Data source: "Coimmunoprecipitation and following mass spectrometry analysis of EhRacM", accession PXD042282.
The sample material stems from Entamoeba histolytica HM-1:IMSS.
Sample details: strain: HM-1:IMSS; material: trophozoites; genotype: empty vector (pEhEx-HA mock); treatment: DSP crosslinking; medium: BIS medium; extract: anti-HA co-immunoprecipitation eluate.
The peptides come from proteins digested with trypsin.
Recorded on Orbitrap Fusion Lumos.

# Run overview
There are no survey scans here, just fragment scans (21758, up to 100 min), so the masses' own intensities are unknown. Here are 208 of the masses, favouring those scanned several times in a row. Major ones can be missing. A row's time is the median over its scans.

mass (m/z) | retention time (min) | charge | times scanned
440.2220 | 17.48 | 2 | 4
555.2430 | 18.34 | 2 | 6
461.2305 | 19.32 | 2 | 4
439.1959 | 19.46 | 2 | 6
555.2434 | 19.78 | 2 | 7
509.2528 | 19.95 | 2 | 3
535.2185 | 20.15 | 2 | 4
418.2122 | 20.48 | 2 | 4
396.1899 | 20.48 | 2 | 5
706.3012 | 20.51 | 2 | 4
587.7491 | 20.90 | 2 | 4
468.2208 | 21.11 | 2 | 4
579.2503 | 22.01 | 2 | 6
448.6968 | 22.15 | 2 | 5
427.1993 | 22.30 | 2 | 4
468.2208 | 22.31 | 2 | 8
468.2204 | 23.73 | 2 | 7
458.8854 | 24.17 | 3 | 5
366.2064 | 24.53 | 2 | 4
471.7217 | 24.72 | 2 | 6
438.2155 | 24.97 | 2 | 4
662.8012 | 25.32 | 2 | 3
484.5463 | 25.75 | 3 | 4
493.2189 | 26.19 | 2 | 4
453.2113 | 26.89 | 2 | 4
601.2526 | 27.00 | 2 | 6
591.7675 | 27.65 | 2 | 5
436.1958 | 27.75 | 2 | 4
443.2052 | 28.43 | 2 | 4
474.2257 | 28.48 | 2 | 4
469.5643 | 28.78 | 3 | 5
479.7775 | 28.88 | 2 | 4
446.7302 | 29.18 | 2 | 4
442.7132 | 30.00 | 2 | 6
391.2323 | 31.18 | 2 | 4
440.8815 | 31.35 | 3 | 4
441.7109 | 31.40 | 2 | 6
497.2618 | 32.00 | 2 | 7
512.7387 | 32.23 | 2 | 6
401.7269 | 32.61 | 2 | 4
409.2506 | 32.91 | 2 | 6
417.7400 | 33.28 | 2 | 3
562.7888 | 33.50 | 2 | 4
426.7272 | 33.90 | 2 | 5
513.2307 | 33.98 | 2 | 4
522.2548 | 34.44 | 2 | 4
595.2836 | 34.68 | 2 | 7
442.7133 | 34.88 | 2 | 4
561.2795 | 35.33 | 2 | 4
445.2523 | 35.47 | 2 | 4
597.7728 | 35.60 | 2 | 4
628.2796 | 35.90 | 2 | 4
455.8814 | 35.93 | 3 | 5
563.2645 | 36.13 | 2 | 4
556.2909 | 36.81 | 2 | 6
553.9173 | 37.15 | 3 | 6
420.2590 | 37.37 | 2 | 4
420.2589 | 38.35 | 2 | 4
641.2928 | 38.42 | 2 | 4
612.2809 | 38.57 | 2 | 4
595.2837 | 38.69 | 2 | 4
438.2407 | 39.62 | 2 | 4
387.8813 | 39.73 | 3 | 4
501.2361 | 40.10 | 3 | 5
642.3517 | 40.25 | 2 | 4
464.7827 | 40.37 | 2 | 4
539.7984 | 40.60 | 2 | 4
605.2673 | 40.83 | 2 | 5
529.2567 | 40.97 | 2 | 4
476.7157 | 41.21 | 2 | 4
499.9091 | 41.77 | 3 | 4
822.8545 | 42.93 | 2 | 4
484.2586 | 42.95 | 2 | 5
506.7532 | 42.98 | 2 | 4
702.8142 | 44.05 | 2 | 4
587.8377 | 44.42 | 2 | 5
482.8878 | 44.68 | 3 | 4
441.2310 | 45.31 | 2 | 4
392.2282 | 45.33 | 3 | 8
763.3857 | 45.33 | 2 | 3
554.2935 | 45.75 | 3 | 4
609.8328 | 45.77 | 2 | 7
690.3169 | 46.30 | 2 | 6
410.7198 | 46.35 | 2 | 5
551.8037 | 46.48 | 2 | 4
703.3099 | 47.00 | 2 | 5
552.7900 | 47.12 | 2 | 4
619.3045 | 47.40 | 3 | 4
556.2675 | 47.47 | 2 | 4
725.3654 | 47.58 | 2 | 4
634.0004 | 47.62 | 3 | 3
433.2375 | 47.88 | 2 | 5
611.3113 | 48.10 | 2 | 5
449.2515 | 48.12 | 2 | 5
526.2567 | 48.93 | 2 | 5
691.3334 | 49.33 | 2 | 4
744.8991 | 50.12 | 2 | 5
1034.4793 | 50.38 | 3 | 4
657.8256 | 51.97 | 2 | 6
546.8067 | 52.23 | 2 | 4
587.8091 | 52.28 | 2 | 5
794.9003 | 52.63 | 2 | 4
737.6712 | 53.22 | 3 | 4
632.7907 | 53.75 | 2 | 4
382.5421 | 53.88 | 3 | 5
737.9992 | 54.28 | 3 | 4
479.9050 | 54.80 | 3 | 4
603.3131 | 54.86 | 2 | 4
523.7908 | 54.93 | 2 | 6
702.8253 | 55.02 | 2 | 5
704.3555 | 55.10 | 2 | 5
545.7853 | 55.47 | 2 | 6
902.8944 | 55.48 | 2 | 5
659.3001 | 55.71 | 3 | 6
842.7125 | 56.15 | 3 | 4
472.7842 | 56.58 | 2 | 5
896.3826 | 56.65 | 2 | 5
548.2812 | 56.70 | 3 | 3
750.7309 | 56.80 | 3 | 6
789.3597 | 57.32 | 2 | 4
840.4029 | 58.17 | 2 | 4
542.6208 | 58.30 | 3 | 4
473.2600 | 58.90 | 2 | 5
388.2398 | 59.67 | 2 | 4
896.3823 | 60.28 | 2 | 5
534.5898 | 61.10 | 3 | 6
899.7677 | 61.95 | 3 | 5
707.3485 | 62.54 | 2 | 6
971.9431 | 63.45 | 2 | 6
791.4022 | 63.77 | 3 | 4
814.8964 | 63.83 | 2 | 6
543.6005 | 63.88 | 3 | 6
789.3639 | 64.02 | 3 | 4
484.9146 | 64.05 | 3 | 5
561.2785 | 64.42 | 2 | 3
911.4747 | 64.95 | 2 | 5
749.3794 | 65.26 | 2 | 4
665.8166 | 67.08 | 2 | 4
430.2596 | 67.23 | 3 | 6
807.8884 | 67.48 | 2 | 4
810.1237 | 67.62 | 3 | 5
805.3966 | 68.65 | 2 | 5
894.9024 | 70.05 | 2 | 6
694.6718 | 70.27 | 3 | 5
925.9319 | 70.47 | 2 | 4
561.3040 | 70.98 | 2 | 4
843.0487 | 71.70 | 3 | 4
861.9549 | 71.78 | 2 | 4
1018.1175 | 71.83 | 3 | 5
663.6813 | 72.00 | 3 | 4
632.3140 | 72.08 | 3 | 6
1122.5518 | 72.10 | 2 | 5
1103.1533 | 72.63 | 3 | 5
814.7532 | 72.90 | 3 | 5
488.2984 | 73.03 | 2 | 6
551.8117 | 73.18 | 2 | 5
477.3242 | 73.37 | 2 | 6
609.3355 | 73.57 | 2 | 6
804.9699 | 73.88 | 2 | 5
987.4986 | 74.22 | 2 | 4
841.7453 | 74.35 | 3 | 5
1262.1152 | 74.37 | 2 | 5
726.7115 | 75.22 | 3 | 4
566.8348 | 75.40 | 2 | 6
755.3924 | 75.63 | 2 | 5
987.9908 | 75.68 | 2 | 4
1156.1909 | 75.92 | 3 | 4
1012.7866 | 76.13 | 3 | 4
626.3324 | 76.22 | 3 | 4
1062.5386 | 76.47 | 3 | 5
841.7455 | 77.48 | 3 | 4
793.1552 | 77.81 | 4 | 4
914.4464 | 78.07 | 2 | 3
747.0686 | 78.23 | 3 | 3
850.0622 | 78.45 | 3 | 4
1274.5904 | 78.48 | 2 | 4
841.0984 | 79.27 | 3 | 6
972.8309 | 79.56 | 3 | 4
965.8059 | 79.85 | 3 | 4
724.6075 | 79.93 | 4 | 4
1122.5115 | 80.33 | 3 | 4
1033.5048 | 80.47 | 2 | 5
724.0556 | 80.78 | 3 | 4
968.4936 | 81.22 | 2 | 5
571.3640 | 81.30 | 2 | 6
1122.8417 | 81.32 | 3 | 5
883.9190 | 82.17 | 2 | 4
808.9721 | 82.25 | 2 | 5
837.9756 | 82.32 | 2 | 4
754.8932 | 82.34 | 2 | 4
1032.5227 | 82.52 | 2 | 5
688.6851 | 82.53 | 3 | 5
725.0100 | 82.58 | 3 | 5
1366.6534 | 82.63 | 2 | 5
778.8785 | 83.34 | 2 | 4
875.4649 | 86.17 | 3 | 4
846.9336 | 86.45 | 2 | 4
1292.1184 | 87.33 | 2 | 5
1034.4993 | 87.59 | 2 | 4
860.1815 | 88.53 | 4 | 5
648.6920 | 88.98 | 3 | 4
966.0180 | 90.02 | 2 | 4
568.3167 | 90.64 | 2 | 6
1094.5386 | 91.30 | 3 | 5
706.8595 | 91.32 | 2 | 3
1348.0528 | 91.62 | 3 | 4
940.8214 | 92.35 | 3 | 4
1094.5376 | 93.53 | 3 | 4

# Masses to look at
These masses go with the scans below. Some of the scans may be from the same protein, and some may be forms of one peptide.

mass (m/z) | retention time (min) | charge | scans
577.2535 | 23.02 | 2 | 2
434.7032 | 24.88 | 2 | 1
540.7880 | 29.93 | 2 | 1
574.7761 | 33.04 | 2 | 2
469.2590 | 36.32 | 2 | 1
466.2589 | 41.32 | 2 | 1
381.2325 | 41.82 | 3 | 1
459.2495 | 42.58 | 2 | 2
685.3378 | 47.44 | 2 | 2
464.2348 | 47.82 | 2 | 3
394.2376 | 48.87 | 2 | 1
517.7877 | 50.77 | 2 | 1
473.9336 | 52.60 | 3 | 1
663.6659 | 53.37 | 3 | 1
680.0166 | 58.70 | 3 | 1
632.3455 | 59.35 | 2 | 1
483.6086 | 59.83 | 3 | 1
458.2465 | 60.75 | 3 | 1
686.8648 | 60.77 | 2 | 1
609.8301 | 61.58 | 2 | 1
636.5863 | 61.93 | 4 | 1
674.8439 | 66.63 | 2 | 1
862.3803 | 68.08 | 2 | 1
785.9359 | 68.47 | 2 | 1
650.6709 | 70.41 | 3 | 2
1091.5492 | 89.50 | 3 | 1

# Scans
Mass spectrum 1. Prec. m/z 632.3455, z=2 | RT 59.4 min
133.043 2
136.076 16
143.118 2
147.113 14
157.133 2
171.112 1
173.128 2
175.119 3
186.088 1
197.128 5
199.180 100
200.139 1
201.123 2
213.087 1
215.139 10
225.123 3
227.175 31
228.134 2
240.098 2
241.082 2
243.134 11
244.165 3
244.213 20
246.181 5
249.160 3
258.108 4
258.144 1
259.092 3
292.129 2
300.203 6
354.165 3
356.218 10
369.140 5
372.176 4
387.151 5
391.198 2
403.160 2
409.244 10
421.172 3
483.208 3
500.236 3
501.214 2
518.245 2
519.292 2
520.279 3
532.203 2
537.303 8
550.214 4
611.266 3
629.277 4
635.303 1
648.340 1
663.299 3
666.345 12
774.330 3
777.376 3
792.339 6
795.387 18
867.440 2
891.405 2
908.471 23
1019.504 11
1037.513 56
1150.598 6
Ranked matches:
1. LIELEEQYVK [99%]
Protein: T-complex protein 1 subunit gamma (EHI_158250, C4M2E4)
Labelled peaks: 147.113 [y1]; 246.181 [y2]; 409.244 [y3]; 537.303 [y4]; 666.345 [y5]; 795.387 [y6]; 908.471 [y7]; 1037.513 [y8]; 1150.598 [y9]; 227.175 [b2]; 356.218 [b3]; 519.292 [y4-H2O]; 520.279 [y4-NH3]; 648.340 [y5-H2O]; 777.376 [y6-H2O]; 1019.504 [y8-H2O]; 199.180 [a2]; 215.139 [internal-IE-CO]; 225.123 [internal-IE-H2O]; 240.098 [internal-EQ-H2O]; 241.082 [internal-EE-H2O]; 243.134 [internal-IE]; 258.108 [internal-EQ]; 259.092 [internal-EE]; 292.129 [internal-QY]; 354.165 [internal-ELE-H2O]; 369.140 [internal-EEQ-H2O]; 372.176 [internal-ELE]; 387.151 [internal-EEQ]; 391.198 [internal-QYV]; 403.160 [internal-EQY-H2O]; 421.172 [internal-EQY]; 500.236 [internal-LEEQ]; 550.214 [internal-EEQY]; 136.076 [immonium Y]

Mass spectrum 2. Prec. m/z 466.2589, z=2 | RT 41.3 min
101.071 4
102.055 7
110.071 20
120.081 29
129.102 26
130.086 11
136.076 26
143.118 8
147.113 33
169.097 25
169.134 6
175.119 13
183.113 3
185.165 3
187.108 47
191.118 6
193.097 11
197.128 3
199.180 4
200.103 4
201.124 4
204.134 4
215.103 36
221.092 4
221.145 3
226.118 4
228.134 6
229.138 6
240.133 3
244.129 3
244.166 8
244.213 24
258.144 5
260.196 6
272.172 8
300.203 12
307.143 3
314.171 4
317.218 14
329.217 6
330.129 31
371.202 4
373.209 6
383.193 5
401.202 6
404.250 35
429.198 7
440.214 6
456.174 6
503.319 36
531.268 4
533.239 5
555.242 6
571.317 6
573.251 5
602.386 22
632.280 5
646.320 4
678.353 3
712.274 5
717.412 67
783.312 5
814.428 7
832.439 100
Ranked matches:
1. VDDVVSGIK [99%]
Protein: T-complex protein 1 subunit gamma (EHI_158250, C4M2E4)
Labelled peaks: 147.113 [y1]; 260.196 [y2]; 317.218 [y3]; 404.250 [y4]; 503.319 [y5]; 602.386 [y6]; 717.412 [y7]; 832.439 [y8]; 215.103 [b2]; 330.129 [b3]; 429.198 [b4]; 129.102 [y1-H2O]; 130.086 [y1-NH3]; 814.428 [y8-H2O]; 187.108 [a2]; 401.202 [a4]; 226.118 [internal-VSG-H2O]; 240.133 [internal-SGI-H2O]; 244.129 [internal-VSG]; 258.144 [internal-SGI]; 314.171 [internal-DVV]

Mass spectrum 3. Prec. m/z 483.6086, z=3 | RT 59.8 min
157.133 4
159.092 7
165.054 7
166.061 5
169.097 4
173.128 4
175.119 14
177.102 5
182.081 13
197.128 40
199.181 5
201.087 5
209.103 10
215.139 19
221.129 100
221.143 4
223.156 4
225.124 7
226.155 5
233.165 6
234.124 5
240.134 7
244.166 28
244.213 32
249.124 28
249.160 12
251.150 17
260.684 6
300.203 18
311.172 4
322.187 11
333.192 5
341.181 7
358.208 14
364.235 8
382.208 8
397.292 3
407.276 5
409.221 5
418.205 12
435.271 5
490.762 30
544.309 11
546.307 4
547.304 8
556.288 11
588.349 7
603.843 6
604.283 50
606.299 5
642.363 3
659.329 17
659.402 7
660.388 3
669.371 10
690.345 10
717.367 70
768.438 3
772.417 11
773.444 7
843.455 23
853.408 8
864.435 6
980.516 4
Ranked matches:
1. ELILHAIDSVNPK [99%]
Protein: Proliferating-cell nucleolar antigen p120, putative (EHI_198880, C4LWT4)
Labelled peaks: 244.166 [y2]; 358.208 [y3]; 544.309 [y5]; 659.329 [y6]; 772.417 [y7]; 843.455 [y8]; 980.516 [y9]; 490.762 [y9^2]; 547.304 [y10^2]; 603.843 [y11^2]; 660.388 [y12^2]; 546.307 [b10^2]; 226.155 [y2-H2O]; 341.181 [y3-NH3]; 225.124 [b2-H2O]; 588.349 [b5-H2O]; 215.139 [a2]; 311.172 [internal-VNP]; 322.187 [internal-LHA]; 364.235 [internal-ILH]; 435.271 [internal-ILHA]
Probably mixed in: TFLWNER (2+, m/z 483.25): 175.119 [y1]; 249.124 [b2]; 418.205 [y3]; 604.283 [y4]; 717.367 [y5]; 864.435 [y6]

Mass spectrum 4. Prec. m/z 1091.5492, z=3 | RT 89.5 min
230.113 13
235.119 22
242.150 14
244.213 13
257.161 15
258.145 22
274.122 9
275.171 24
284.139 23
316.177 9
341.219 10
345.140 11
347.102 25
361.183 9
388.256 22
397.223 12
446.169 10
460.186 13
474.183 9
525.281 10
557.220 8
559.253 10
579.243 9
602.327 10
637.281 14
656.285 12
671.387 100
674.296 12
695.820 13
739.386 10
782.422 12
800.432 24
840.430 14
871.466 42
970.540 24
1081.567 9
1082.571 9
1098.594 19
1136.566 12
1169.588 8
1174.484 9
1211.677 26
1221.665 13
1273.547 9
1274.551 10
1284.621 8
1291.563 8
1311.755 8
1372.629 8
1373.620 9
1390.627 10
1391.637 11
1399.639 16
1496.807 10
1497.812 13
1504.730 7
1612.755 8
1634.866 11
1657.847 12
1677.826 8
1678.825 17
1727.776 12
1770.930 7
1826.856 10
Ranked matches:
1. TQDETVGDGTTSVVILC(cam)GEVLQVAEPWIQK [99%]
Protein: T-complex protein 1 subunit gamma (EHI_158250, C4M2E4)
Labelled peaks: 275.171 [y2]; 388.256 [y3]; 671.387 [y5]; 800.432 [y6]; 871.466 [y7]; 970.540 [y8]; 1098.594 [y9]; 1211.677 [y10]; 1496.807 [y13]; 230.113 [b2]; 345.140 [b3]; 474.183 [b4]; 674.296 [b6]; 1291.563 [b13]; 1390.627 [b14]; 257.161 [y2-H2O]; 258.145 [y2-NH3]; 782.422 [y6-H2O]; 1081.567 [y9-NH3]; 557.220 [b5-H2O]; 656.285 [b6-H2O]; 1174.484 [b12-H2O]; 1273.547 [b13-H2O]; 1372.629 [b14-H2O]; 242.150 [internal-LQ]; 274.122 [internal-LC(cam)]; 284.139 [internal-PW]; 341.219 [internal-VLQ]; 347.102 [internal-C(cam)GE]; 397.223 [internal-PWI]; 446.169 [internal-C(cam)GEV]; 460.186 [internal-LC(cam)GE]; 525.281 [internal-PWIQ]; 1082.571 [y9-NH3 iso1]; 1274.551 [b13-H2O iso1]; 1391.637 [b14 iso1]; 1497.812 [y13 iso1]

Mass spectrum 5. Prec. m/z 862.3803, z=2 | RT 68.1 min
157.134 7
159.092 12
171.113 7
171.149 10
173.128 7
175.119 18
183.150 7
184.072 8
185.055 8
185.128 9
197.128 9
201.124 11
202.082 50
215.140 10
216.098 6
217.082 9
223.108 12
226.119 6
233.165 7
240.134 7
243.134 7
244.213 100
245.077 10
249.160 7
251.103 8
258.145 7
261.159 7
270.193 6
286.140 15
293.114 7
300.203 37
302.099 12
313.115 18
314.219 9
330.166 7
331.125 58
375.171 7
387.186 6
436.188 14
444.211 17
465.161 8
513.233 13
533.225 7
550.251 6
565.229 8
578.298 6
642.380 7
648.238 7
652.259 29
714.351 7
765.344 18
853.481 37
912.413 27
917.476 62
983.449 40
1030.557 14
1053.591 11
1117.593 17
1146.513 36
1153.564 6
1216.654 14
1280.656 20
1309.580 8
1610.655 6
Ranked matches:
1. IGDEYYAFISEC(cam)EK [99%]
Protein: T-complex protein 1 subunit gamma (EHI_158250, C4M2E4)
Labelled peaks: 436.188 [y3]; 565.229 [y4]; 652.259 [y5]; 765.344 [y6]; 912.413 [y7]; 983.449 [y8]; 1146.513 [y9]; 1309.580 [y10]; 1610.655 [y13]; 171.113 [b2]; 286.140 [b3]; 258.145 [a3]; 302.099 [internal-GDE]; 330.166 [internal-ISE]; 465.161 [internal-GDEY]

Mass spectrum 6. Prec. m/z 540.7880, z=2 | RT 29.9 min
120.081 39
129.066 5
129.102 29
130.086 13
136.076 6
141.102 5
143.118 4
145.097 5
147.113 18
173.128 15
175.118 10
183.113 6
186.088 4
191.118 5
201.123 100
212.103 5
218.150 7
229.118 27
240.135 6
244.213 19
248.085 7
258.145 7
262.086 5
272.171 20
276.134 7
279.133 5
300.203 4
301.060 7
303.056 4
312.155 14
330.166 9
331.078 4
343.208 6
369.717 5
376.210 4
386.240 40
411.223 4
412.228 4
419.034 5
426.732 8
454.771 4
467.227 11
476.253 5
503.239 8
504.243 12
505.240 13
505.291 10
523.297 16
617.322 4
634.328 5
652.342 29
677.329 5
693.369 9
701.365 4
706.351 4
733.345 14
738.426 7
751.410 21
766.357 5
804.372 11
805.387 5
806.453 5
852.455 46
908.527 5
Ranked matches:
1. DLTVEHPAAK [99%]
Protein: T-complex protein 1 subunit gamma (EHI_158250, C4M2E4)
Labelled peaks: 147.113 [y1]; 218.150 [y2]; 386.240 [y4]; 523.297 [y5]; 652.342 [y6]; 751.410 [y7]; 376.210 [y7^2]; 852.455 [y8]; 426.732 [y8^2]; 229.118 [b2]; 330.166 [b3]; 129.102 [y1-H2O]; 130.086 [y1-NH3]; 634.328 [y6-H2O]; 312.155 [b3-H2O]; 411.223 [b4-H2O]; 677.329 [b6-H2O]; 201.123 [a2]; 240.135 [internal-PAA]; 467.227 [internal-TVEH]

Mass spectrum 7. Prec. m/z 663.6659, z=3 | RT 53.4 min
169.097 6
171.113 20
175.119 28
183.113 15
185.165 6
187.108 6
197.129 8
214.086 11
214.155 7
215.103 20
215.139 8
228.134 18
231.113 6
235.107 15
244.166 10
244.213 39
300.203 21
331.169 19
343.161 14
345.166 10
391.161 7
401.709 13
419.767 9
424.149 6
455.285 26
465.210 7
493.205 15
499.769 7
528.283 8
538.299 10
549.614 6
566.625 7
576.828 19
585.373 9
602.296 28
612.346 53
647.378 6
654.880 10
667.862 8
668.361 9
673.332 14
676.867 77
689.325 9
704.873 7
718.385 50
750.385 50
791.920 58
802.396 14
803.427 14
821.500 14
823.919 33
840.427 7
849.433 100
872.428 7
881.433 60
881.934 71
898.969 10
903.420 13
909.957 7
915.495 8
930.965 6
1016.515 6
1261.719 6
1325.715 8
Ranked matches:
1. GAVDFM(ox)EANEAPRPVTIR [99%]
Protein: Proliferating-cell nucleolar antigen p120, putative (EHI_198880, C4LWT4)
Labelled peaks: 175.119 [y1]; 585.373 [y5]; 419.767 [y7^2]; 455.285 [y8^2]; 576.828 [y10^2]; 612.346 [y11^2]; 676.867 [y12^2]; 750.385 [y13^2]; 823.919 [y14^2]; 881.433 [y15^2]; 930.965 [y16^2]; 228.134 [b3]; 343.161 [b4]; 821.500 [y7-NH3]; 667.862 [y12-H2O^2]; 718.385 [y13-CH4SO^2]; 791.920 [y14-CH4SO^2]; 849.433 [y15-CH4SO^2]; 872.428 [y15-H2O^2]; 898.969 [y16-CH4SO^2]; 668.361 [y12-H2O^2 iso1]; 881.934 [y15^2 iso1]

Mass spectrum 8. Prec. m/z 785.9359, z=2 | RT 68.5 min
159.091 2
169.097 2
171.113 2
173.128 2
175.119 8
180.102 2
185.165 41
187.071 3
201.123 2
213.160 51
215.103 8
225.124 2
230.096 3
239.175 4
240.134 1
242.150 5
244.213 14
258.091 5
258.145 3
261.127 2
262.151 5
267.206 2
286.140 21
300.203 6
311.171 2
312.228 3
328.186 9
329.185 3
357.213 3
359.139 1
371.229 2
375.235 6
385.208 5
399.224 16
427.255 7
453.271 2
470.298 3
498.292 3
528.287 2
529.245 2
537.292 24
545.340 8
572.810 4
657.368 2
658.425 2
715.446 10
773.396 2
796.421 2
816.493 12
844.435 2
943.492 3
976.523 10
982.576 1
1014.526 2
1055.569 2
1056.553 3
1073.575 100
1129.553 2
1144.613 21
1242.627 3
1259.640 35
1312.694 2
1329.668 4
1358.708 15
Ranked matches:
1. VLVDAPC(cam)TGLGIISR [99%]
Protein: Proliferating-cell nucleolar antigen p120, putative (EHI_198880, C4LWT4)
Labelled peaks: 175.119 [y1]; 262.151 [y2]; 375.235 [y3]; 545.340 [y5]; 658.425 [y6]; 715.446 [y7]; 816.493 [y8]; 976.523 [y9]; 1073.575 [y10]; 537.292 [y10^2]; 1144.613 [y11]; 572.810 [y11^2]; 1259.640 [y12]; 1358.708 [y13]; 213.160 [b2]; 312.228 [b3]; 427.255 [b4]; 498.292 [b5]; 1055.569 [y10-H2O]; 1056.553 [y10-NH3]; 528.287 [y10-H2O^2]; 185.165 [a2]; 470.298 [a5]; 169.097 [internal-AP]; 171.113 [internal-GL]; 173.128 [internal-IS-CO]; 187.071 [internal-DA]; 201.123 [internal-IS]; 215.103 [internal-VD]; 230.096 [internal-PC(cam)-CO]; 258.091 [internal-PC(cam)]; 286.140 [internal-VDA]; 328.186 [internal-LVD]; 359.139 [internal-PC(cam)T]; 371.229 [internal-GIIS]; 399.224 [internal-LVDA]; 529.245 [internal-PC(cam)TGL]
Probably mixed in: LQSLDAFTGNLYTK (2+, m/z 785.91): 242.150 [b2]; 329.185 [b3]; 796.421 [y7]; 943.492 [y8]; 1014.526 [y9]; 1129.553 [y10]; 1242.627 [y11]; 1329.668 [y12]

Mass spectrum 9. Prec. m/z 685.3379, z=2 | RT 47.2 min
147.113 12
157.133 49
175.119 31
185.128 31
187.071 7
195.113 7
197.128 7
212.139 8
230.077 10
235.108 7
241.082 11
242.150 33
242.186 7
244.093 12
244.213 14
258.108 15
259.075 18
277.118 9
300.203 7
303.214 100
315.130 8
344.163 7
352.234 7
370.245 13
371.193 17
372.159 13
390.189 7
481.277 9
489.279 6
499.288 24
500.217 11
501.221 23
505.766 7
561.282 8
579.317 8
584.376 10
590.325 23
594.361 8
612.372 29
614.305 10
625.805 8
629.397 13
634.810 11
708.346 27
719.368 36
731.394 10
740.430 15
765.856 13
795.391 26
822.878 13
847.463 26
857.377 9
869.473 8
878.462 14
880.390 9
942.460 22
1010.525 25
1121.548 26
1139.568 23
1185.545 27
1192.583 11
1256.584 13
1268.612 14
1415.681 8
Ranked matches:
1. IAGGEFSESM(ox)VVK [99%]
Protein: T-complex protein 1 subunit gamma (EHI_158250, C4M2E4)
Labelled peaks: 147.113 [y1]; 579.317 [y5]; 795.391 [y7]; 942.460 [y8]; 1185.545 [y11]; 1256.584 [y12]; 185.128 [b2]; 242.150 [b3]; 731.394 [y7-CH4SO]; 878.462 [y8-CH4SO]; 1121.548 [y11-CH4SO]; 1192.583 [y12-CH4SO]; 157.133 [a2]; 244.093 [internal-GGE]; 315.130 [internal-AGGE]

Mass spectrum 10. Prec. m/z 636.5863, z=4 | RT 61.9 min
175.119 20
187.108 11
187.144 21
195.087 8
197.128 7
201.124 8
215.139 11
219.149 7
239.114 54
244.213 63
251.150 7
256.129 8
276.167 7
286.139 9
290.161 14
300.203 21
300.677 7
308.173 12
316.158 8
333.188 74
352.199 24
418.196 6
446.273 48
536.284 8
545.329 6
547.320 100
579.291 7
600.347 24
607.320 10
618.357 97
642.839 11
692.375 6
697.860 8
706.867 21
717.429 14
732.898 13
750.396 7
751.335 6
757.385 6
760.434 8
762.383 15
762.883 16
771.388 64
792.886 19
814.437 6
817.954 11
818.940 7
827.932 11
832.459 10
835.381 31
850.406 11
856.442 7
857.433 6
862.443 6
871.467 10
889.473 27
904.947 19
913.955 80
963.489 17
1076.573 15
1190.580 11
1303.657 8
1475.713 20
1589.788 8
Ranked matches:
1. HTLPSGQEIIHAQEIGDVATIGTR [99%]
Protein: Proliferating-cell nucleolar antigen p120, putative (EHI_198880, C4LWT4)
Labelled peaks: 175.119 [y1]; 276.167 [y2]; 333.188 [y3]; 446.273 [y4]; 547.320 [y5]; 618.357 [y6]; 717.429 [y7]; 832.459 [y8]; 889.473 [y9]; 239.114 [b2]; 352.199 [b3]; 536.284 [b5]; 850.406 [b8]; 963.489 [b9]; 1076.573 [b10]; 607.320 [b11^2]; 642.839 [b12^2]; 706.867 [b13^2]; 771.388 [b14^2]; 827.932 [b15^2]; 856.442 [b16^2]; 913.955 [b17^2]; 600.347 [y6-H2O]; 300.677 [y6-H2O^2]; 814.437 [y8-H2O]; 871.467 [y9-H2O]; 697.860 [b13-H2O^2]; 762.383 [b14-H2O^2]; 762.883 [b14-NH3^2]; 904.947 [b17-H2O^2]; 187.144 [internal-TL-CO]; 197.128 [internal-TL-H2O]; 215.139 [internal-TL]; 251.150 [internal-IH]; 286.139 [internal-IGD]

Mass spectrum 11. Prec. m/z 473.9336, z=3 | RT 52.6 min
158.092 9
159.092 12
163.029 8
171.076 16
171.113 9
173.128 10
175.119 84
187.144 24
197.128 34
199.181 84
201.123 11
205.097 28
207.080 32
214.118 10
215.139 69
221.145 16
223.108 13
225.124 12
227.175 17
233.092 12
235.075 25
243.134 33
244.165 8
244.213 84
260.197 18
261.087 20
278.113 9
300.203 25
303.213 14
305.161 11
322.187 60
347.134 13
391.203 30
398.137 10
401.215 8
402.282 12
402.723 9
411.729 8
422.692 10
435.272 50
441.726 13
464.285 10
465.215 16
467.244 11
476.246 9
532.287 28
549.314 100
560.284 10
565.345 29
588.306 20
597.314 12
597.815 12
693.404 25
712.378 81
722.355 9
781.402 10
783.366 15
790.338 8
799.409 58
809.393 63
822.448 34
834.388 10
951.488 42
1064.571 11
Compared with scan 1, the neutral mass is about 156.10 Da heavier. The peaks in common include scan 1's b2. Shifted by that mass: scan 1's y1 to 303.213 (y2 here), y2 to 402.282 (y3 here), y3 to 565.345 (y4 here), y4 to 693.404 (y5 here), y5 to 822.448 (y6 here).
Ranked matches:
1. LIELEEQYVKR [99%]
Protein: T-complex protein 1 subunit gamma (EHI_158250, C4M2E4)
Labelled peaks: 175.119 [y1]; 303.213 [y2]; 402.282 [y3]; 565.345 [y4]; 693.404 [y5]; 822.448 [y6]; 411.729 [y6^2]; 951.488 [y7]; 476.246 [y7^2]; 1064.571 [y8]; 597.314 [y9^2]; 227.175 [b2]; 158.092 [y1-NH3]; 402.723 [y6-H2O^2]; 467.244 [y7-H2O^2]; 588.306 [y9-H2O^2]; 199.181 [a2]; 597.815 [y9^2 iso1]
Probably mixed in: M(ox)SYNIFR (2+, m/z 473.73): 235.075 [b2]; 322.187 [y2]; 398.137 [b3]; 435.272 [y3]; 549.314 [y4]; 712.378 [y5]; 799.409 [y6]

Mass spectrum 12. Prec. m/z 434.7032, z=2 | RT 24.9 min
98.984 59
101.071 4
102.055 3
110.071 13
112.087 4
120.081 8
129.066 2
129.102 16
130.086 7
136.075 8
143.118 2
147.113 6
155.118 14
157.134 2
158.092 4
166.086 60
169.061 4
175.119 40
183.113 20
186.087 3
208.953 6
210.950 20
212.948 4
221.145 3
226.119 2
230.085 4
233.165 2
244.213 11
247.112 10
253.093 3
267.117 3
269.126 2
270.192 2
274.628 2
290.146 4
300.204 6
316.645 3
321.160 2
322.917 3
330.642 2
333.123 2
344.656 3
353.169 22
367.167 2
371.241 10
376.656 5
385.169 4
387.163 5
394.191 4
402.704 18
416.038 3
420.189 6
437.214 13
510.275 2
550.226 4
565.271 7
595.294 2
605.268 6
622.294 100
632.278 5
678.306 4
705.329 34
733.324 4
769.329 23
Ranked matches:
1. VM(ox)GQFDR [99%]
Protein: Proliferating-cell nucleolar antigen p120, putative (EHI_198880, C4LWT4)
Labelled peaks: 175.119 [y1]; 290.146 [y2]; 437.214 [y3]; 565.271 [y4]; 622.294 [y5]; 769.329 [y6]; 385.169 [y6^2]; 247.112 [b2]; 158.092 [y1-NH3]; 420.189 [y3-NH3]; 274.628 [y4-NH3^2]; 605.268 [y5-NH3]; 705.329 [y6-CH4SO]; 353.169 [y6-CH4SO^2]; 376.656 [y6-NH3^2]; 183.113 [b2-CH4SO]; 402.704 [p-CH4SO^2]; 333.123 [internal-M(ox)GQ]; 101.071 [immonium Q]; 112.087 [immonium R-NH3]; 120.081 [immonium F]

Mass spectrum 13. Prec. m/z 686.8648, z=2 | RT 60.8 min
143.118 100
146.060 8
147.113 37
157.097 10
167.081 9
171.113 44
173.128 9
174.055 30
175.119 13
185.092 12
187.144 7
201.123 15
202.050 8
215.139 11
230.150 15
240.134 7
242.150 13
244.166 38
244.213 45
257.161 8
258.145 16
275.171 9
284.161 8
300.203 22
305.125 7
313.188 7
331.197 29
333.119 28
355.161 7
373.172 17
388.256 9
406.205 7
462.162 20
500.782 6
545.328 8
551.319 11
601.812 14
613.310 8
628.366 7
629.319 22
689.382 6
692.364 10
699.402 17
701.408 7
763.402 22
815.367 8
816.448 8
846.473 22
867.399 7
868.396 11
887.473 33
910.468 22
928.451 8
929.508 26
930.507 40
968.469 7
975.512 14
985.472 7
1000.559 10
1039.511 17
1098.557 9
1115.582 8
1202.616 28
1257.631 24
Ranked matches:
1. GISDIAQHYLQK [99%]
Protein: T-complex protein 1 subunit gamma (EHI_158250, C4M2E4)
Labelled peaks: 147.113 [y1]; 275.171 [y2]; 388.256 [y3]; 551.319 [y4]; 887.473 [y7]; 1000.559 [y8]; 500.782 [y8^2]; 1115.582 [y9]; 1202.616 [y10]; 601.812 [y10^2]; 171.113 [b2]; 258.145 [b3]; 373.172 [b4]; 985.472 [b9]; 1098.557 [b10]; 257.161 [y2-H2O]; 240.134 [b3-H2O]; 355.161 [b4-H2O]; 143.118 [a2]; 230.150 [a3]; 313.188 [internal-IAQ]

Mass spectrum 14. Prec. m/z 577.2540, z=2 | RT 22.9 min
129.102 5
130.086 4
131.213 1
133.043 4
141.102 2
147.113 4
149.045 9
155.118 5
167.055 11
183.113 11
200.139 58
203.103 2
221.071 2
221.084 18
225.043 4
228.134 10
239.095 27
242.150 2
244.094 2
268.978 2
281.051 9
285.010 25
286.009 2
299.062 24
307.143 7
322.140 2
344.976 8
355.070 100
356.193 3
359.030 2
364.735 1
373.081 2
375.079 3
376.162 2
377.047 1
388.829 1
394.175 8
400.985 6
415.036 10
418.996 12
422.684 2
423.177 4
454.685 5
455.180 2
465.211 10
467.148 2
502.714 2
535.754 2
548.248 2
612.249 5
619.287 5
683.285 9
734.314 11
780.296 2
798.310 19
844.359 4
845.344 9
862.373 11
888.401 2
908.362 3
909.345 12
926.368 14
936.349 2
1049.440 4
Ranked matches:
1. NLQDAM(ox)ASC(cam)K [99%]
Protein: T-complex protein 1 subunit gamma (EHI_158250, C4M2E4)
Labelled peaks: 147.113 [y1]; 307.143 [y2]; 394.175 [y3]; 465.211 [y4]; 612.249 [y5]; 683.285 [y6]; 798.310 [y7]; 926.368 [y8]; 228.134 [b2]; 356.193 [b3]; 129.102 [y1-H2O]; 130.086 [y1-NH3]; 376.162 [y3-H2O]; 548.248 [y5-CH4SO]; 619.287 [y6-CH4SO]; 734.314 [y7-CH4SO]; 780.296 [y7-H2O]; 862.373 [y8-CH4SO]; 908.362 [y8-H2O]; 909.345 [y8-NH3]; 454.685 [y8-H2O^2]; 455.180 [y8-NH3^2]; 200.139 [a2]; 133.043 [immonium C(cam)]

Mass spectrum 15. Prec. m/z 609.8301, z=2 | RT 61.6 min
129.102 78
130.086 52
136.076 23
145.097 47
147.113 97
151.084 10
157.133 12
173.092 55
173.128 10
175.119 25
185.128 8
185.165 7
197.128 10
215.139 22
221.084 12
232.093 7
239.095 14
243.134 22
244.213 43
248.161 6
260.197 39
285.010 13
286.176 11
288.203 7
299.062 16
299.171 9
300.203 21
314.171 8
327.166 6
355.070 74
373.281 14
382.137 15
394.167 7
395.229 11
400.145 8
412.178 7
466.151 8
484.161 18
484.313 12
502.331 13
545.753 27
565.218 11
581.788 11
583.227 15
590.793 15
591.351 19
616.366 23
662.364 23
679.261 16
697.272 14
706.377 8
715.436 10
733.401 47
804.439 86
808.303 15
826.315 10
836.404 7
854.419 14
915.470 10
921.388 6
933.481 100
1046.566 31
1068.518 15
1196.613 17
Ranked matches:
1. TAIEAAC(cam)TLLR [99%]
Protein: T-complex protein 1 subunit gamma (EHI_158250, C4M2E4)
Labelled peaks: 175.119 [y1]; 288.203 [y2]; 502.331 [y4]; 662.364 [y5]; 733.401 [y6]; 804.439 [y7]; 933.481 [y8]; 1046.566 [y9]; 173.092 [b2]; 286.176 [b3]; 915.470 [y8-H2O]; 145.097 [a2]; 314.171 [internal-AIE]

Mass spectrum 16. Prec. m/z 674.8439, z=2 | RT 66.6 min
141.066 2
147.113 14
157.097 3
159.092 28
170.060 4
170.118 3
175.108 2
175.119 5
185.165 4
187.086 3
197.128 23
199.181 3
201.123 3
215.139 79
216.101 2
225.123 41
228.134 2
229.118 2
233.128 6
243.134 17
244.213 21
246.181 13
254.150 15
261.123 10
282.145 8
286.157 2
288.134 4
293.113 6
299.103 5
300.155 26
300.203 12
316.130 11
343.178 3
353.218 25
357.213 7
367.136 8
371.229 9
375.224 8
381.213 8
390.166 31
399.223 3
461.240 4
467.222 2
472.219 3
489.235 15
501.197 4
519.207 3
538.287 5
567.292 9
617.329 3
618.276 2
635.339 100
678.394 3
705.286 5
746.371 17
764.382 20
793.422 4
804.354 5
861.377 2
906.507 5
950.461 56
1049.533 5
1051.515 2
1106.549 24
Ranked matches:
1. ELGVWEPYEVK [99%]
Protein: T-complex protein 1 subunit gamma (EHI_158250, C4M2E4)
Labelled peaks: 147.113 [y1]; 246.181 [y2]; 375.224 [y3]; 538.287 [y4]; 635.339 [y5]; 764.382 [y6]; 950.461 [y7]; 1049.533 [y8]; 1106.549 [y9]; 243.134 [b2]; 300.155 [b3]; 399.223 [b4]; 357.213 [y3-H2O]; 617.329 [y5-H2O]; 746.371 [y6-H2O]; 467.222 [y7-NH3^2]; 225.123 [b2-H2O]; 282.145 [b3-H2O]; 381.213 [b4-H2O]; 567.292 [b5-H2O]; 215.139 [a2]; 371.229 [a4]; 157.097 [internal-GV]; 201.123 [internal-EV-CO]; 229.118 [internal-EV]; 233.128 [internal-PY-CO]; 261.123 [internal-PY]; 286.157 [internal-VW]; 288.134 [internal-WE-CO]; 293.113 [internal-YE]; 316.130 [internal-WE]; 343.178 [internal-GVW]; 390.166 [internal-EPY]; 472.219 [internal-GVWE]; 489.235 [internal-PYEV]; 519.207 [internal-EPYE]; 159.092 [immonium W]

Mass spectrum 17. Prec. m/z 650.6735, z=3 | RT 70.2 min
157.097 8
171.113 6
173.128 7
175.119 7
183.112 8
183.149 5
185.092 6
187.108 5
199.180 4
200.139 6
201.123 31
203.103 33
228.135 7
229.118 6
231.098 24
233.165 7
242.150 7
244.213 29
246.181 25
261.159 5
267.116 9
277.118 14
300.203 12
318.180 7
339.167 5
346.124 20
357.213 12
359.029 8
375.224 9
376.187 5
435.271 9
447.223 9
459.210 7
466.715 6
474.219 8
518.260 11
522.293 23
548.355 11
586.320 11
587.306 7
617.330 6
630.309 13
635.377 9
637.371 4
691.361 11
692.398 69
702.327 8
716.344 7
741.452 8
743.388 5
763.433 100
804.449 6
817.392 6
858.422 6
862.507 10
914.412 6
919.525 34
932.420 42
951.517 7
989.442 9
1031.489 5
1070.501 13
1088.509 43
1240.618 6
Ranked matches:
1. TEDLKETDVGVAGLFEVK [99%]
Protein: T-complex protein 1 subunit gamma (EHI_158250, C4M2E4)
Labelled peaks: 246.181 [y2]; 375.224 [y3]; 522.293 [y4]; 635.377 [y5]; 692.398 [y6]; 763.433 [y7]; 862.507 [y8]; 919.525 [y9]; 231.098 [b2]; 346.124 [b3]; 459.210 [b4]; 587.306 [b5]; 716.344 [b6]; 817.392 [b7]; 932.420 [b8]; 466.715 [b8^2]; 1031.489 [b9]; 1088.509 [b10]; 357.213 [y3-H2O]; 914.412 [b8-H2O]; 1070.501 [b10-H2O]; 203.103 [a2]; 157.097 [internal-VG]; 171.113 [internal-VA]; 201.123 [internal-DL-CO]; 228.135 [internal-GVA]; 229.118 [internal-DL]; 233.165 [internal-LF-CO]; 242.150 [internal-AGL]; 261.159 [internal-LF]; 277.118 [internal-FE]; 318.180 [internal-GLF]; 376.187 [internal-FEV]; 447.223 [internal-GLFE]; 474.219 [internal-KETD]

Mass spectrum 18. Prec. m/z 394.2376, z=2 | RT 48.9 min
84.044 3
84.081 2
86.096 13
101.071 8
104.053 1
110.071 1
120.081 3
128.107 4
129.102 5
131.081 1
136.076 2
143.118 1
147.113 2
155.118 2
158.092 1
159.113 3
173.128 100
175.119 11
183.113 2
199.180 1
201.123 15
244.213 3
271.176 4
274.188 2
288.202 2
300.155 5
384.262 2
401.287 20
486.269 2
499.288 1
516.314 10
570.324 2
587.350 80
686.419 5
Ranked matches:
1. TVADLIR [99%]
Protein: T-complex protein 1 subunit gamma (EHI_158250, C4M2E4)
Labelled peaks: 175.119 [y1]; 288.202 [y2]; 401.287 [y3]; 516.314 [y4]; 587.350 [y5]; 686.419 [y6]; 201.123 [b2]; 158.092 [y1-NH3]; 271.176 [y2-NH3]; 384.262 [y3-NH3]; 499.288 [y4-NH3]; 570.324 [y5-NH3]; 183.113 [b2-H2O]; 173.128 [a2]; 300.155 [internal-ADL]; 86.096 [immonium L/I]

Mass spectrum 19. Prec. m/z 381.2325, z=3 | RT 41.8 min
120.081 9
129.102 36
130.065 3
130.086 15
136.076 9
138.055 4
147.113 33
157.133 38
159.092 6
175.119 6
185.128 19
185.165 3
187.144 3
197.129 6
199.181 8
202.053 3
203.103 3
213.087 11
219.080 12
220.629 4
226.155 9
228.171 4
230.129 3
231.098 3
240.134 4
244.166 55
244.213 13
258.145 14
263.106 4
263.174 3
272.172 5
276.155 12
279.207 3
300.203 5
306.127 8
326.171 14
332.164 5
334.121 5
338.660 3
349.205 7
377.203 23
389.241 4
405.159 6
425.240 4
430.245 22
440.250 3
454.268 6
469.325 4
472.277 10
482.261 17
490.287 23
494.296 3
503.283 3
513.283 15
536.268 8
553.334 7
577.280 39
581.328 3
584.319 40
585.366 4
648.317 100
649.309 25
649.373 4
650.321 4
Ranked matches:
1. VKPDLVITEK [99%]
Protein: T-complex protein 1 subunit gamma (EHI_158250, C4M2E4)
Labelled peaks: 147.113 [y1]; 276.155 [y2]; 377.203 [y3]; 490.287 [y4]; 228.171 [b2]; 440.250 [b4]; 220.629 [b4^2]; 553.334 [b5]; 129.102 [y1-H2O]; 130.086 [y1-NH3]; 258.145 [y2-H2O]; 472.277 [y4-H2O]

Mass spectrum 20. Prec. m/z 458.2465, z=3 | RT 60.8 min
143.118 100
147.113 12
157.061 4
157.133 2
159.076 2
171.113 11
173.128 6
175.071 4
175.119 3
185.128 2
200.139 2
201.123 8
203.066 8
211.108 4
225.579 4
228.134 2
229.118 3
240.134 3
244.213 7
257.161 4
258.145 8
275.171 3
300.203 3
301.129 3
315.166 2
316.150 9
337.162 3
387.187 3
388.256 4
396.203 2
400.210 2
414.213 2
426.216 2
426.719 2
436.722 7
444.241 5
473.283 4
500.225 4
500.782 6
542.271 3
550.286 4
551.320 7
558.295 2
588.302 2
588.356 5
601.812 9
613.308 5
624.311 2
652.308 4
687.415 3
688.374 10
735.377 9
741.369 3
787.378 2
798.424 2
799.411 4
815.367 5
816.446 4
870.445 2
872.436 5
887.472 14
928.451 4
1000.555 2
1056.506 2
Same neutral mass as scan 13, at another charge and at about the same time. Recurring here: that scan's y1, y2, y3, y4, y7, y8, y8^2 and y10^2.
Ranked matches:
1. GISDIAQHYLQK [99%]
Protein: T-complex protein 1 subunit gamma (EHI_158250, C4M2E4)
Labelled peaks: 147.113 [y1]; 275.171 [y2]; 388.256 [y3]; 551.320 [y4]; 688.374 [y5]; 887.472 [y7]; 444.241 [y7^2]; 1000.555 [y8]; 500.782 [y8^2]; 558.295 [y9^2]; 601.812 [y10^2]; 171.113 [b2]; 258.145 [b3]; 257.161 [y2-H2O]; 799.411 [y6-NH3]; 400.210 [y6-NH3^2]; 870.445 [y7-NH3]; 240.134 [b3-H2O]; 143.118 [a2]; 157.133 [internal-IA-CO]; 173.128 [internal-IS-CO]; 175.071 [internal-SD-CO]; 185.128 [internal-IA]; 201.123 [internal-IS]; 203.066 [internal-SD]; 229.118 [internal-DI]; 301.129 [internal-HY]; 316.150 [internal-ISD]; 337.162 [internal-AQH]; 387.187 [internal-SDIA]; 414.213 [internal-HYL]; 500.225 [internal-AQHY]; 542.271 [internal-QHYL]

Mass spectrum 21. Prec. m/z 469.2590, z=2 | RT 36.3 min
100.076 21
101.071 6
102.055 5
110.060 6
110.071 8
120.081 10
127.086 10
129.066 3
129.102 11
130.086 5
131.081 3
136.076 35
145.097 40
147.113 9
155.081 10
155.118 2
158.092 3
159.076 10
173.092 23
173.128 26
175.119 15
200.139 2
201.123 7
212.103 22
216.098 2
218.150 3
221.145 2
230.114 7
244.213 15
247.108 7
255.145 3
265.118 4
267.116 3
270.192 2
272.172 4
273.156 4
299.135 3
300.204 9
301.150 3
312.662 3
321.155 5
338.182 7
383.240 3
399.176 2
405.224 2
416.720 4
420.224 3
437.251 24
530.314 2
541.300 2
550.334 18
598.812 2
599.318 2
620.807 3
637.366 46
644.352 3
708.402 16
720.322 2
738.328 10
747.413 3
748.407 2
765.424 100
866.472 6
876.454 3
Ranked matches:
1. ATGASIVYR [99%]
Protein: T-complex protein 1 subunit gamma (EHI_158250, C4M2E4)
Labelled peaks: 175.119 [y1]; 338.182 [y2]; 437.251 [y3]; 550.334 [y4]; 637.366 [y5]; 708.402 [y6]; 765.424 [y7]; 866.472 [y8]; 173.092 [b2]; 230.114 [b3]; 301.150 [b4]; 158.092 [y1-NH3]; 321.155 [y2-NH3]; 420.224 [y3-NH3]; 747.413 [y7-H2O]; 155.081 [b2-H2O]; 212.103 [b3-H2O]; 145.097 [a2]; 273.156 [a4]; 101.071 [internal-GA-CO]; 129.066 [internal-GA]; 131.081 [internal-TG-CO]; 159.076 [internal-TG]; 173.128 [internal-SI-CO]; 201.123 [internal-SI]; 216.098 [internal-GAS]; 136.076 [immonium Y]

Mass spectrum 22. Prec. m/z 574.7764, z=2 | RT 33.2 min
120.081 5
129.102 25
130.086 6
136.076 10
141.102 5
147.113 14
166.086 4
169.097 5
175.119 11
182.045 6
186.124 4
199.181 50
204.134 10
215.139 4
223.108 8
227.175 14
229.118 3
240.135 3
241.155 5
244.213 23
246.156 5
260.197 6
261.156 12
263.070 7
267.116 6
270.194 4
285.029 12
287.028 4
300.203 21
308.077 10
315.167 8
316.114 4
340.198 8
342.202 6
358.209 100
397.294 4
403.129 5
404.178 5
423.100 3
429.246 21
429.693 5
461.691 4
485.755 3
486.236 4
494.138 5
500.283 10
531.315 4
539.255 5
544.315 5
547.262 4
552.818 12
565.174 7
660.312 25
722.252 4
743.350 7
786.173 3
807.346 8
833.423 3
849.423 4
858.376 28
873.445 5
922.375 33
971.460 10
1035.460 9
Ranked matches:
1. ILDM(ox)C(cam)AAPGGK [99%]
Protein: Proliferating-cell nucleolar antigen p120, putative (EHI_198880, C4LWT4)
Labelled peaks: 147.113 [y1]; 204.134 [y2]; 261.156 [y3]; 358.209 [y4]; 429.246 [y5]; 500.283 [y6]; 660.312 [y7]; 807.346 [y8]; 404.178 [y8^2]; 922.375 [y9]; 461.691 [y9^2]; 1035.460 [y10]; 227.175 [b2]; 342.202 [b3]; 129.102 [y1-H2O]; 130.086 [y1-NH3]; 186.124 [y2-H2O]; 340.198 [y4-H2O]; 743.350 [y8-CH4SO]; 858.376 [y9-CH4SO]; 429.693 [y9-CH4SO^2]; 971.460 [y10-CH4SO]; 199.181 [a2]; 141.102 [internal-AP-CO]; 169.097 [internal-AP]; 229.118 [internal-LD]; 240.135 [internal-AAP]; 263.070 [internal-DM(ox)]; 423.100 [internal-DM(ox)C(cam)]; 494.138 [internal-DM(ox)C(cam)A]

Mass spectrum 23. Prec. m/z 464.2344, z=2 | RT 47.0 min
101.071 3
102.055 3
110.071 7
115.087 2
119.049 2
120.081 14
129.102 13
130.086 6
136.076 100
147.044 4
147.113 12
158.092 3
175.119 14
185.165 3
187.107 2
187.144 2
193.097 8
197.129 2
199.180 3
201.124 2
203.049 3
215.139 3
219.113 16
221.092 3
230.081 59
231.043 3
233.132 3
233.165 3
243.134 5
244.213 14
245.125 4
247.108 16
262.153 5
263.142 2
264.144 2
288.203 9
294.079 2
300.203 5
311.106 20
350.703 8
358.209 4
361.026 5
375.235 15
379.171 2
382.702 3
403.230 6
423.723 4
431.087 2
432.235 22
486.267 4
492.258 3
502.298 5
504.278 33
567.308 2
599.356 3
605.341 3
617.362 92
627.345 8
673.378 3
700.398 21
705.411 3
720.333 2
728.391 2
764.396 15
Ranked matches:
1. YM(ox)IELSR [99%]
Protein: T-complex protein 1 subunit gamma (EHI_158250, C4M2E4)
Labelled peaks: 175.119 [y1]; 262.153 [y2]; 375.235 [y3]; 504.278 [y4]; 617.362 [y5]; 764.396 [y6]; 382.702 [y6^2]; 311.106 [b2]; 158.092 [y1-NH3]; 245.125 [y2-NH3]; 358.209 [y3-NH3]; 486.267 [y4-H2O]; 599.356 [y5-H2O]; 700.398 [y6-CH4SO]; 350.703 [y6-CH4SO^2]; 247.108 [b2-CH4SO]; 432.235 [p-CH4SO^2]; 201.124 [internal-LS]; 215.139 [internal-IE-CO]; 243.134 [internal-IE]; 102.055 [immonium E]; 136.076 [immonium Y]

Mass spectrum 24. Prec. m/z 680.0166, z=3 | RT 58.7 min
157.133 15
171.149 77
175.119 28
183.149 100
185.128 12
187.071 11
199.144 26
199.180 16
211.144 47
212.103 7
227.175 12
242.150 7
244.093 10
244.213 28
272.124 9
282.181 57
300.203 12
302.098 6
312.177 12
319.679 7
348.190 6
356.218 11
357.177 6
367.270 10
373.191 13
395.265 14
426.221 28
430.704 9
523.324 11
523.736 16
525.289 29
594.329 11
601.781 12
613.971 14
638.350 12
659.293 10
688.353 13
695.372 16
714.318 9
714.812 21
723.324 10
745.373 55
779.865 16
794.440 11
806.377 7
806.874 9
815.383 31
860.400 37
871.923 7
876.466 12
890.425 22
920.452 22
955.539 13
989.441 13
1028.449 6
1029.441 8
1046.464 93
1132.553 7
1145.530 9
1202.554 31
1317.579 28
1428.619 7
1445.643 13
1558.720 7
Ranked matches:
1. VVPIALQDGVGEDGYVNHR [99%]
Protein: Proliferating-cell nucleolar antigen p120, putative (EHI_198880, C4LWT4)
Labelled peaks: 175.119 [y1]; 312.177 [y2]; 426.221 [y3]; 525.289 [y4]; 688.353 [y5]; 745.373 [y6]; 373.191 [y6^2]; 860.400 [y7]; 430.704 [y7^2]; 989.441 [y8]; 1046.464 [y9]; 523.736 [y9^2]; 1145.530 [y10]; 1202.554 [y11]; 601.781 [y11^2]; 1317.579 [y12]; 659.293 [y12^2]; 1445.643 [y13]; 723.324 [y13^2]; 1558.720 [y14]; 779.865 [y14^2]; 815.383 [y15^2]; 871.923 [y16^2]; 920.452 [y17^2]; 613.971 [y17^3]; 199.144 [b2]; 1028.449 [y9-H2O]; 1029.441 [y9-NH3]; 1428.619 [y13-NH3]; 714.318 [y13-H2O^2]; 714.812 [y13-NH3^2]; 806.377 [y15-H2O^2]; 806.874 [y15-NH3^2]; 171.149 [a2]; 157.133 [internal-IA-CO]; 183.149 [internal-PI-CO]; 185.128 [internal-IA]; 187.071 [internal-GE]; 211.144 [internal-PI]; 242.150 [internal-LQ]; 244.093 [internal-QD]; 272.124 [internal-DGV]; 282.181 [internal-PIA]; 302.098 [internal-GED]; 357.177 [internal-LQD]; 395.265 [internal-PIAL]; 523.324 [internal-PIALQ]; 638.350 [internal-PIALQD]

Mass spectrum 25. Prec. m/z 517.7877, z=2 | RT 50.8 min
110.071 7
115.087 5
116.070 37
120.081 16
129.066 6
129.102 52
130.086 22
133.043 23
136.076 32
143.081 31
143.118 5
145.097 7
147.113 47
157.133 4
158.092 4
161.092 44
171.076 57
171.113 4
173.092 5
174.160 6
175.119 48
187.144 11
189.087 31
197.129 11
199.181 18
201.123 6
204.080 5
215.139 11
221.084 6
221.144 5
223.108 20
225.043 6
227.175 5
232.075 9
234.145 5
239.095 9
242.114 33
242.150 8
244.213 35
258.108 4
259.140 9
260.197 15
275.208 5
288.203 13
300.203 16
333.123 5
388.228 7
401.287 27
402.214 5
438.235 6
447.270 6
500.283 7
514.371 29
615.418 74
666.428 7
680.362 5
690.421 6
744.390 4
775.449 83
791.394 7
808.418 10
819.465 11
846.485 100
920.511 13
Ranked matches:
1. STAC(cam)TILLR [99%]
Protein: T-complex protein 1 subunit gamma (EHI_158250, C4M2E4)
Labelled peaks: 175.119 [y1]; 288.203 [y2]; 401.287 [y3]; 514.371 [y4]; 615.418 [y5]; 775.449 [y6]; 388.228 [y6^2]; 846.485 [y7]; 189.087 [b2]; 158.092 [y1-NH3]; 171.076 [b2-H2O]; 242.114 [b3-H2O]; 161.092 [a2]; 145.097 [internal-TA-CO]; 173.092 [internal-TA]; 187.144 [internal-TI-CO]; 197.129 [internal-TI-H2O]; 199.181 [internal-IL-CO]; 204.080 [internal-AC(cam)-CO]; 215.139 [internal-TI]; 227.175 [internal-IL]; 232.075 [internal-AC(cam)]; 333.123 [internal-TAC(cam)]; 133.043 [immonium C(cam)]

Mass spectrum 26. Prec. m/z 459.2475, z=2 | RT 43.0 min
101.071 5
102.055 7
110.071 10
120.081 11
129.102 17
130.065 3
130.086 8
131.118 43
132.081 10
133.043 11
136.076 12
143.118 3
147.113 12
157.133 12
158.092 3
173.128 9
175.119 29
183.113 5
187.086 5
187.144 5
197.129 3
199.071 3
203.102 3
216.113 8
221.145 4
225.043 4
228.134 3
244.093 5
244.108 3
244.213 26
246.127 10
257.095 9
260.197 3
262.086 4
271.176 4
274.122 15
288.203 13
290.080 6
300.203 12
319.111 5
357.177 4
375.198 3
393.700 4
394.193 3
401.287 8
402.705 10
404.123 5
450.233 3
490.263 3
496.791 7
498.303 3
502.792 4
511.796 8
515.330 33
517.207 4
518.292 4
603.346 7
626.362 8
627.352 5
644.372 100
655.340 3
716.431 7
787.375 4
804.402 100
Ranked matches:
1. LC(cam)ENIIR [99%]
Protein: T-complex protein 1 subunit gamma (EHI_158250, C4M2E4)
Labelled peaks: 175.119 [y1]; 288.203 [y2]; 401.287 [y3]; 515.330 [y4]; 644.372 [y5]; 804.402 [y6]; 402.705 [y6^2]; 274.122 [b2]; 517.207 [b4]; 158.092 [y1-NH3]; 271.176 [y2-NH3]; 498.303 [y4-NH3]; 626.362 [y5-H2O]; 627.352 [y5-NH3]; 787.375 [y6-NH3]; 393.700 [y6-H2O^2]; 394.193 [y6-NH3^2]; 246.127 [a2]; 228.134 [internal-NI]; 244.093 [internal-EN]; 262.086 [internal-C(cam)E-CO]; 290.080 [internal-C(cam)E]; 357.177 [internal-ENI]; 404.123 [internal-C(cam)EN]; 102.055 [immonium E]; 133.043 [immonium C(cam)]

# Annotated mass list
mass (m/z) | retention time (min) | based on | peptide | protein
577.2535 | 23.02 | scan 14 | NLQDAM(ox)ASC(cam)K | T-complex protein 1 subunit gamma (C4M2E4)
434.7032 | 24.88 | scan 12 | VM(ox)GQFDR | Proliferating-cell nucleolar antigen p120, putative (C4LWT4)
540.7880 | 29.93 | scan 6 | DLTVEHPAAK | T-complex protein 1 subunit gamma (C4M2E4)
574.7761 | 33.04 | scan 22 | ILDM(ox)C(cam)AAPGGK | Proliferating-cell nucleolar antigen p120, putative (C4LWT4)
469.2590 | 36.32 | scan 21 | ATGASIVYR | T-complex protein 1 subunit gamma (C4M2E4)
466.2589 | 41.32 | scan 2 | VDDVVSGIK | T-complex protein 1 subunit gamma (C4M2E4)
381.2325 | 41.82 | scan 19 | VKPDLVITEK | T-complex protein 1 subunit gamma (C4M2E4)
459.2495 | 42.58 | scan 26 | LC(cam)ENIIR | T-complex protein 1 subunit gamma (C4M2E4)
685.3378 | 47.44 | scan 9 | IAGGEFSESM(ox)VVK | T-complex protein 1 subunit gamma (C4M2E4)
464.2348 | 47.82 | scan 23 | YM(ox)IELSR | T-complex protein 1 subunit gamma (C4M2E4)
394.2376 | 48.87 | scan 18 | TVADLIR | T-complex protein 1 subunit gamma (C4M2E4)
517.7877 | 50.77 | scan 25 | STAC(cam)TILLR | T-complex protein 1 subunit gamma (C4M2E4)
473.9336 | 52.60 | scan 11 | LIELEEQYVKR | T-complex protein 1 subunit gamma (C4M2E4)
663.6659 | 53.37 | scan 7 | GAVDFM(ox)EANEAPRPVTIR | Proliferating-cell nucleolar antigen p120, putative (C4LWT4)
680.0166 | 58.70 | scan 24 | VVPIALQDGVGEDGYVNHR | Proliferating-cell nucleolar antigen p120, putative (C4LWT4)
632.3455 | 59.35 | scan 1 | LIELEEQYVK | T-complex protein 1 subunit gamma (C4M2E4)
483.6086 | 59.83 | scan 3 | ELILHAIDSVNPK | Proliferating-cell nucleolar antigen p120, putative (C4LWT4)
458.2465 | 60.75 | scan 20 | GISDIAQHYLQK | T-complex protein 1 subunit gamma (C4M2E4)
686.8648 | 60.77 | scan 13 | GISDIAQHYLQK | T-complex protein 1 subunit gamma (C4M2E4)
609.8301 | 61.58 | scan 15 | TAIEAAC(cam)TLLR | T-complex protein 1 subunit gamma (C4M2E4)
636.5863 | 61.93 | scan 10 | HTLPSGQEIIHAQEIGDVATIGTR | Proliferating-cell nucleolar antigen p120, putative (C4LWT4)
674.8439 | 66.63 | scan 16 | ELGVWEPYEVK | T-complex protein 1 subunit gamma (C4M2E4)
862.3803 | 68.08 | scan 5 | IGDEYYAFISEC(cam)EK | T-complex protein 1 subunit gamma (C4M2E4)
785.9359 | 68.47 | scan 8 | VLVDAPC(cam)TGLGIISR | Proliferating-cell nucleolar antigen p120, putative (C4LWT4)
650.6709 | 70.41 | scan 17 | TEDLKETDVGVAGLFEVK | T-complex protein 1 subunit gamma (C4M2E4)
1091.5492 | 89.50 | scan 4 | TQDETVGDGTTSVVILC(cam)GEVLQVAEPWIQK | T-complex protein 1 subunit gamma (C4M2E4)

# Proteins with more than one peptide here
- Scans 1, 2, 4, 5, 6, 9, 11, 13, 14, 15, 16, 17, 18, 19, 20, 21, 23, 25 and 26: 18 peptides of T-complex protein 1 subunit gamma (EHI_158250, C4M2E4). These scans cover residues 30-36, 67-113, 206-218, 269-308, 328-354, 356-378, 391-400, 494-504 and 510-529 of its 551 residues.
- Scans 3, 7, 8, 10, 12, 22 and 24: 7 peptides of Proliferating-cell nucleolar antigen p120, putative (EHI_198880, C4LWT4). These scans cover residues 123-146, 200-217, 291-301, 353-374, 396-408 and 442-460 of its 495 residues.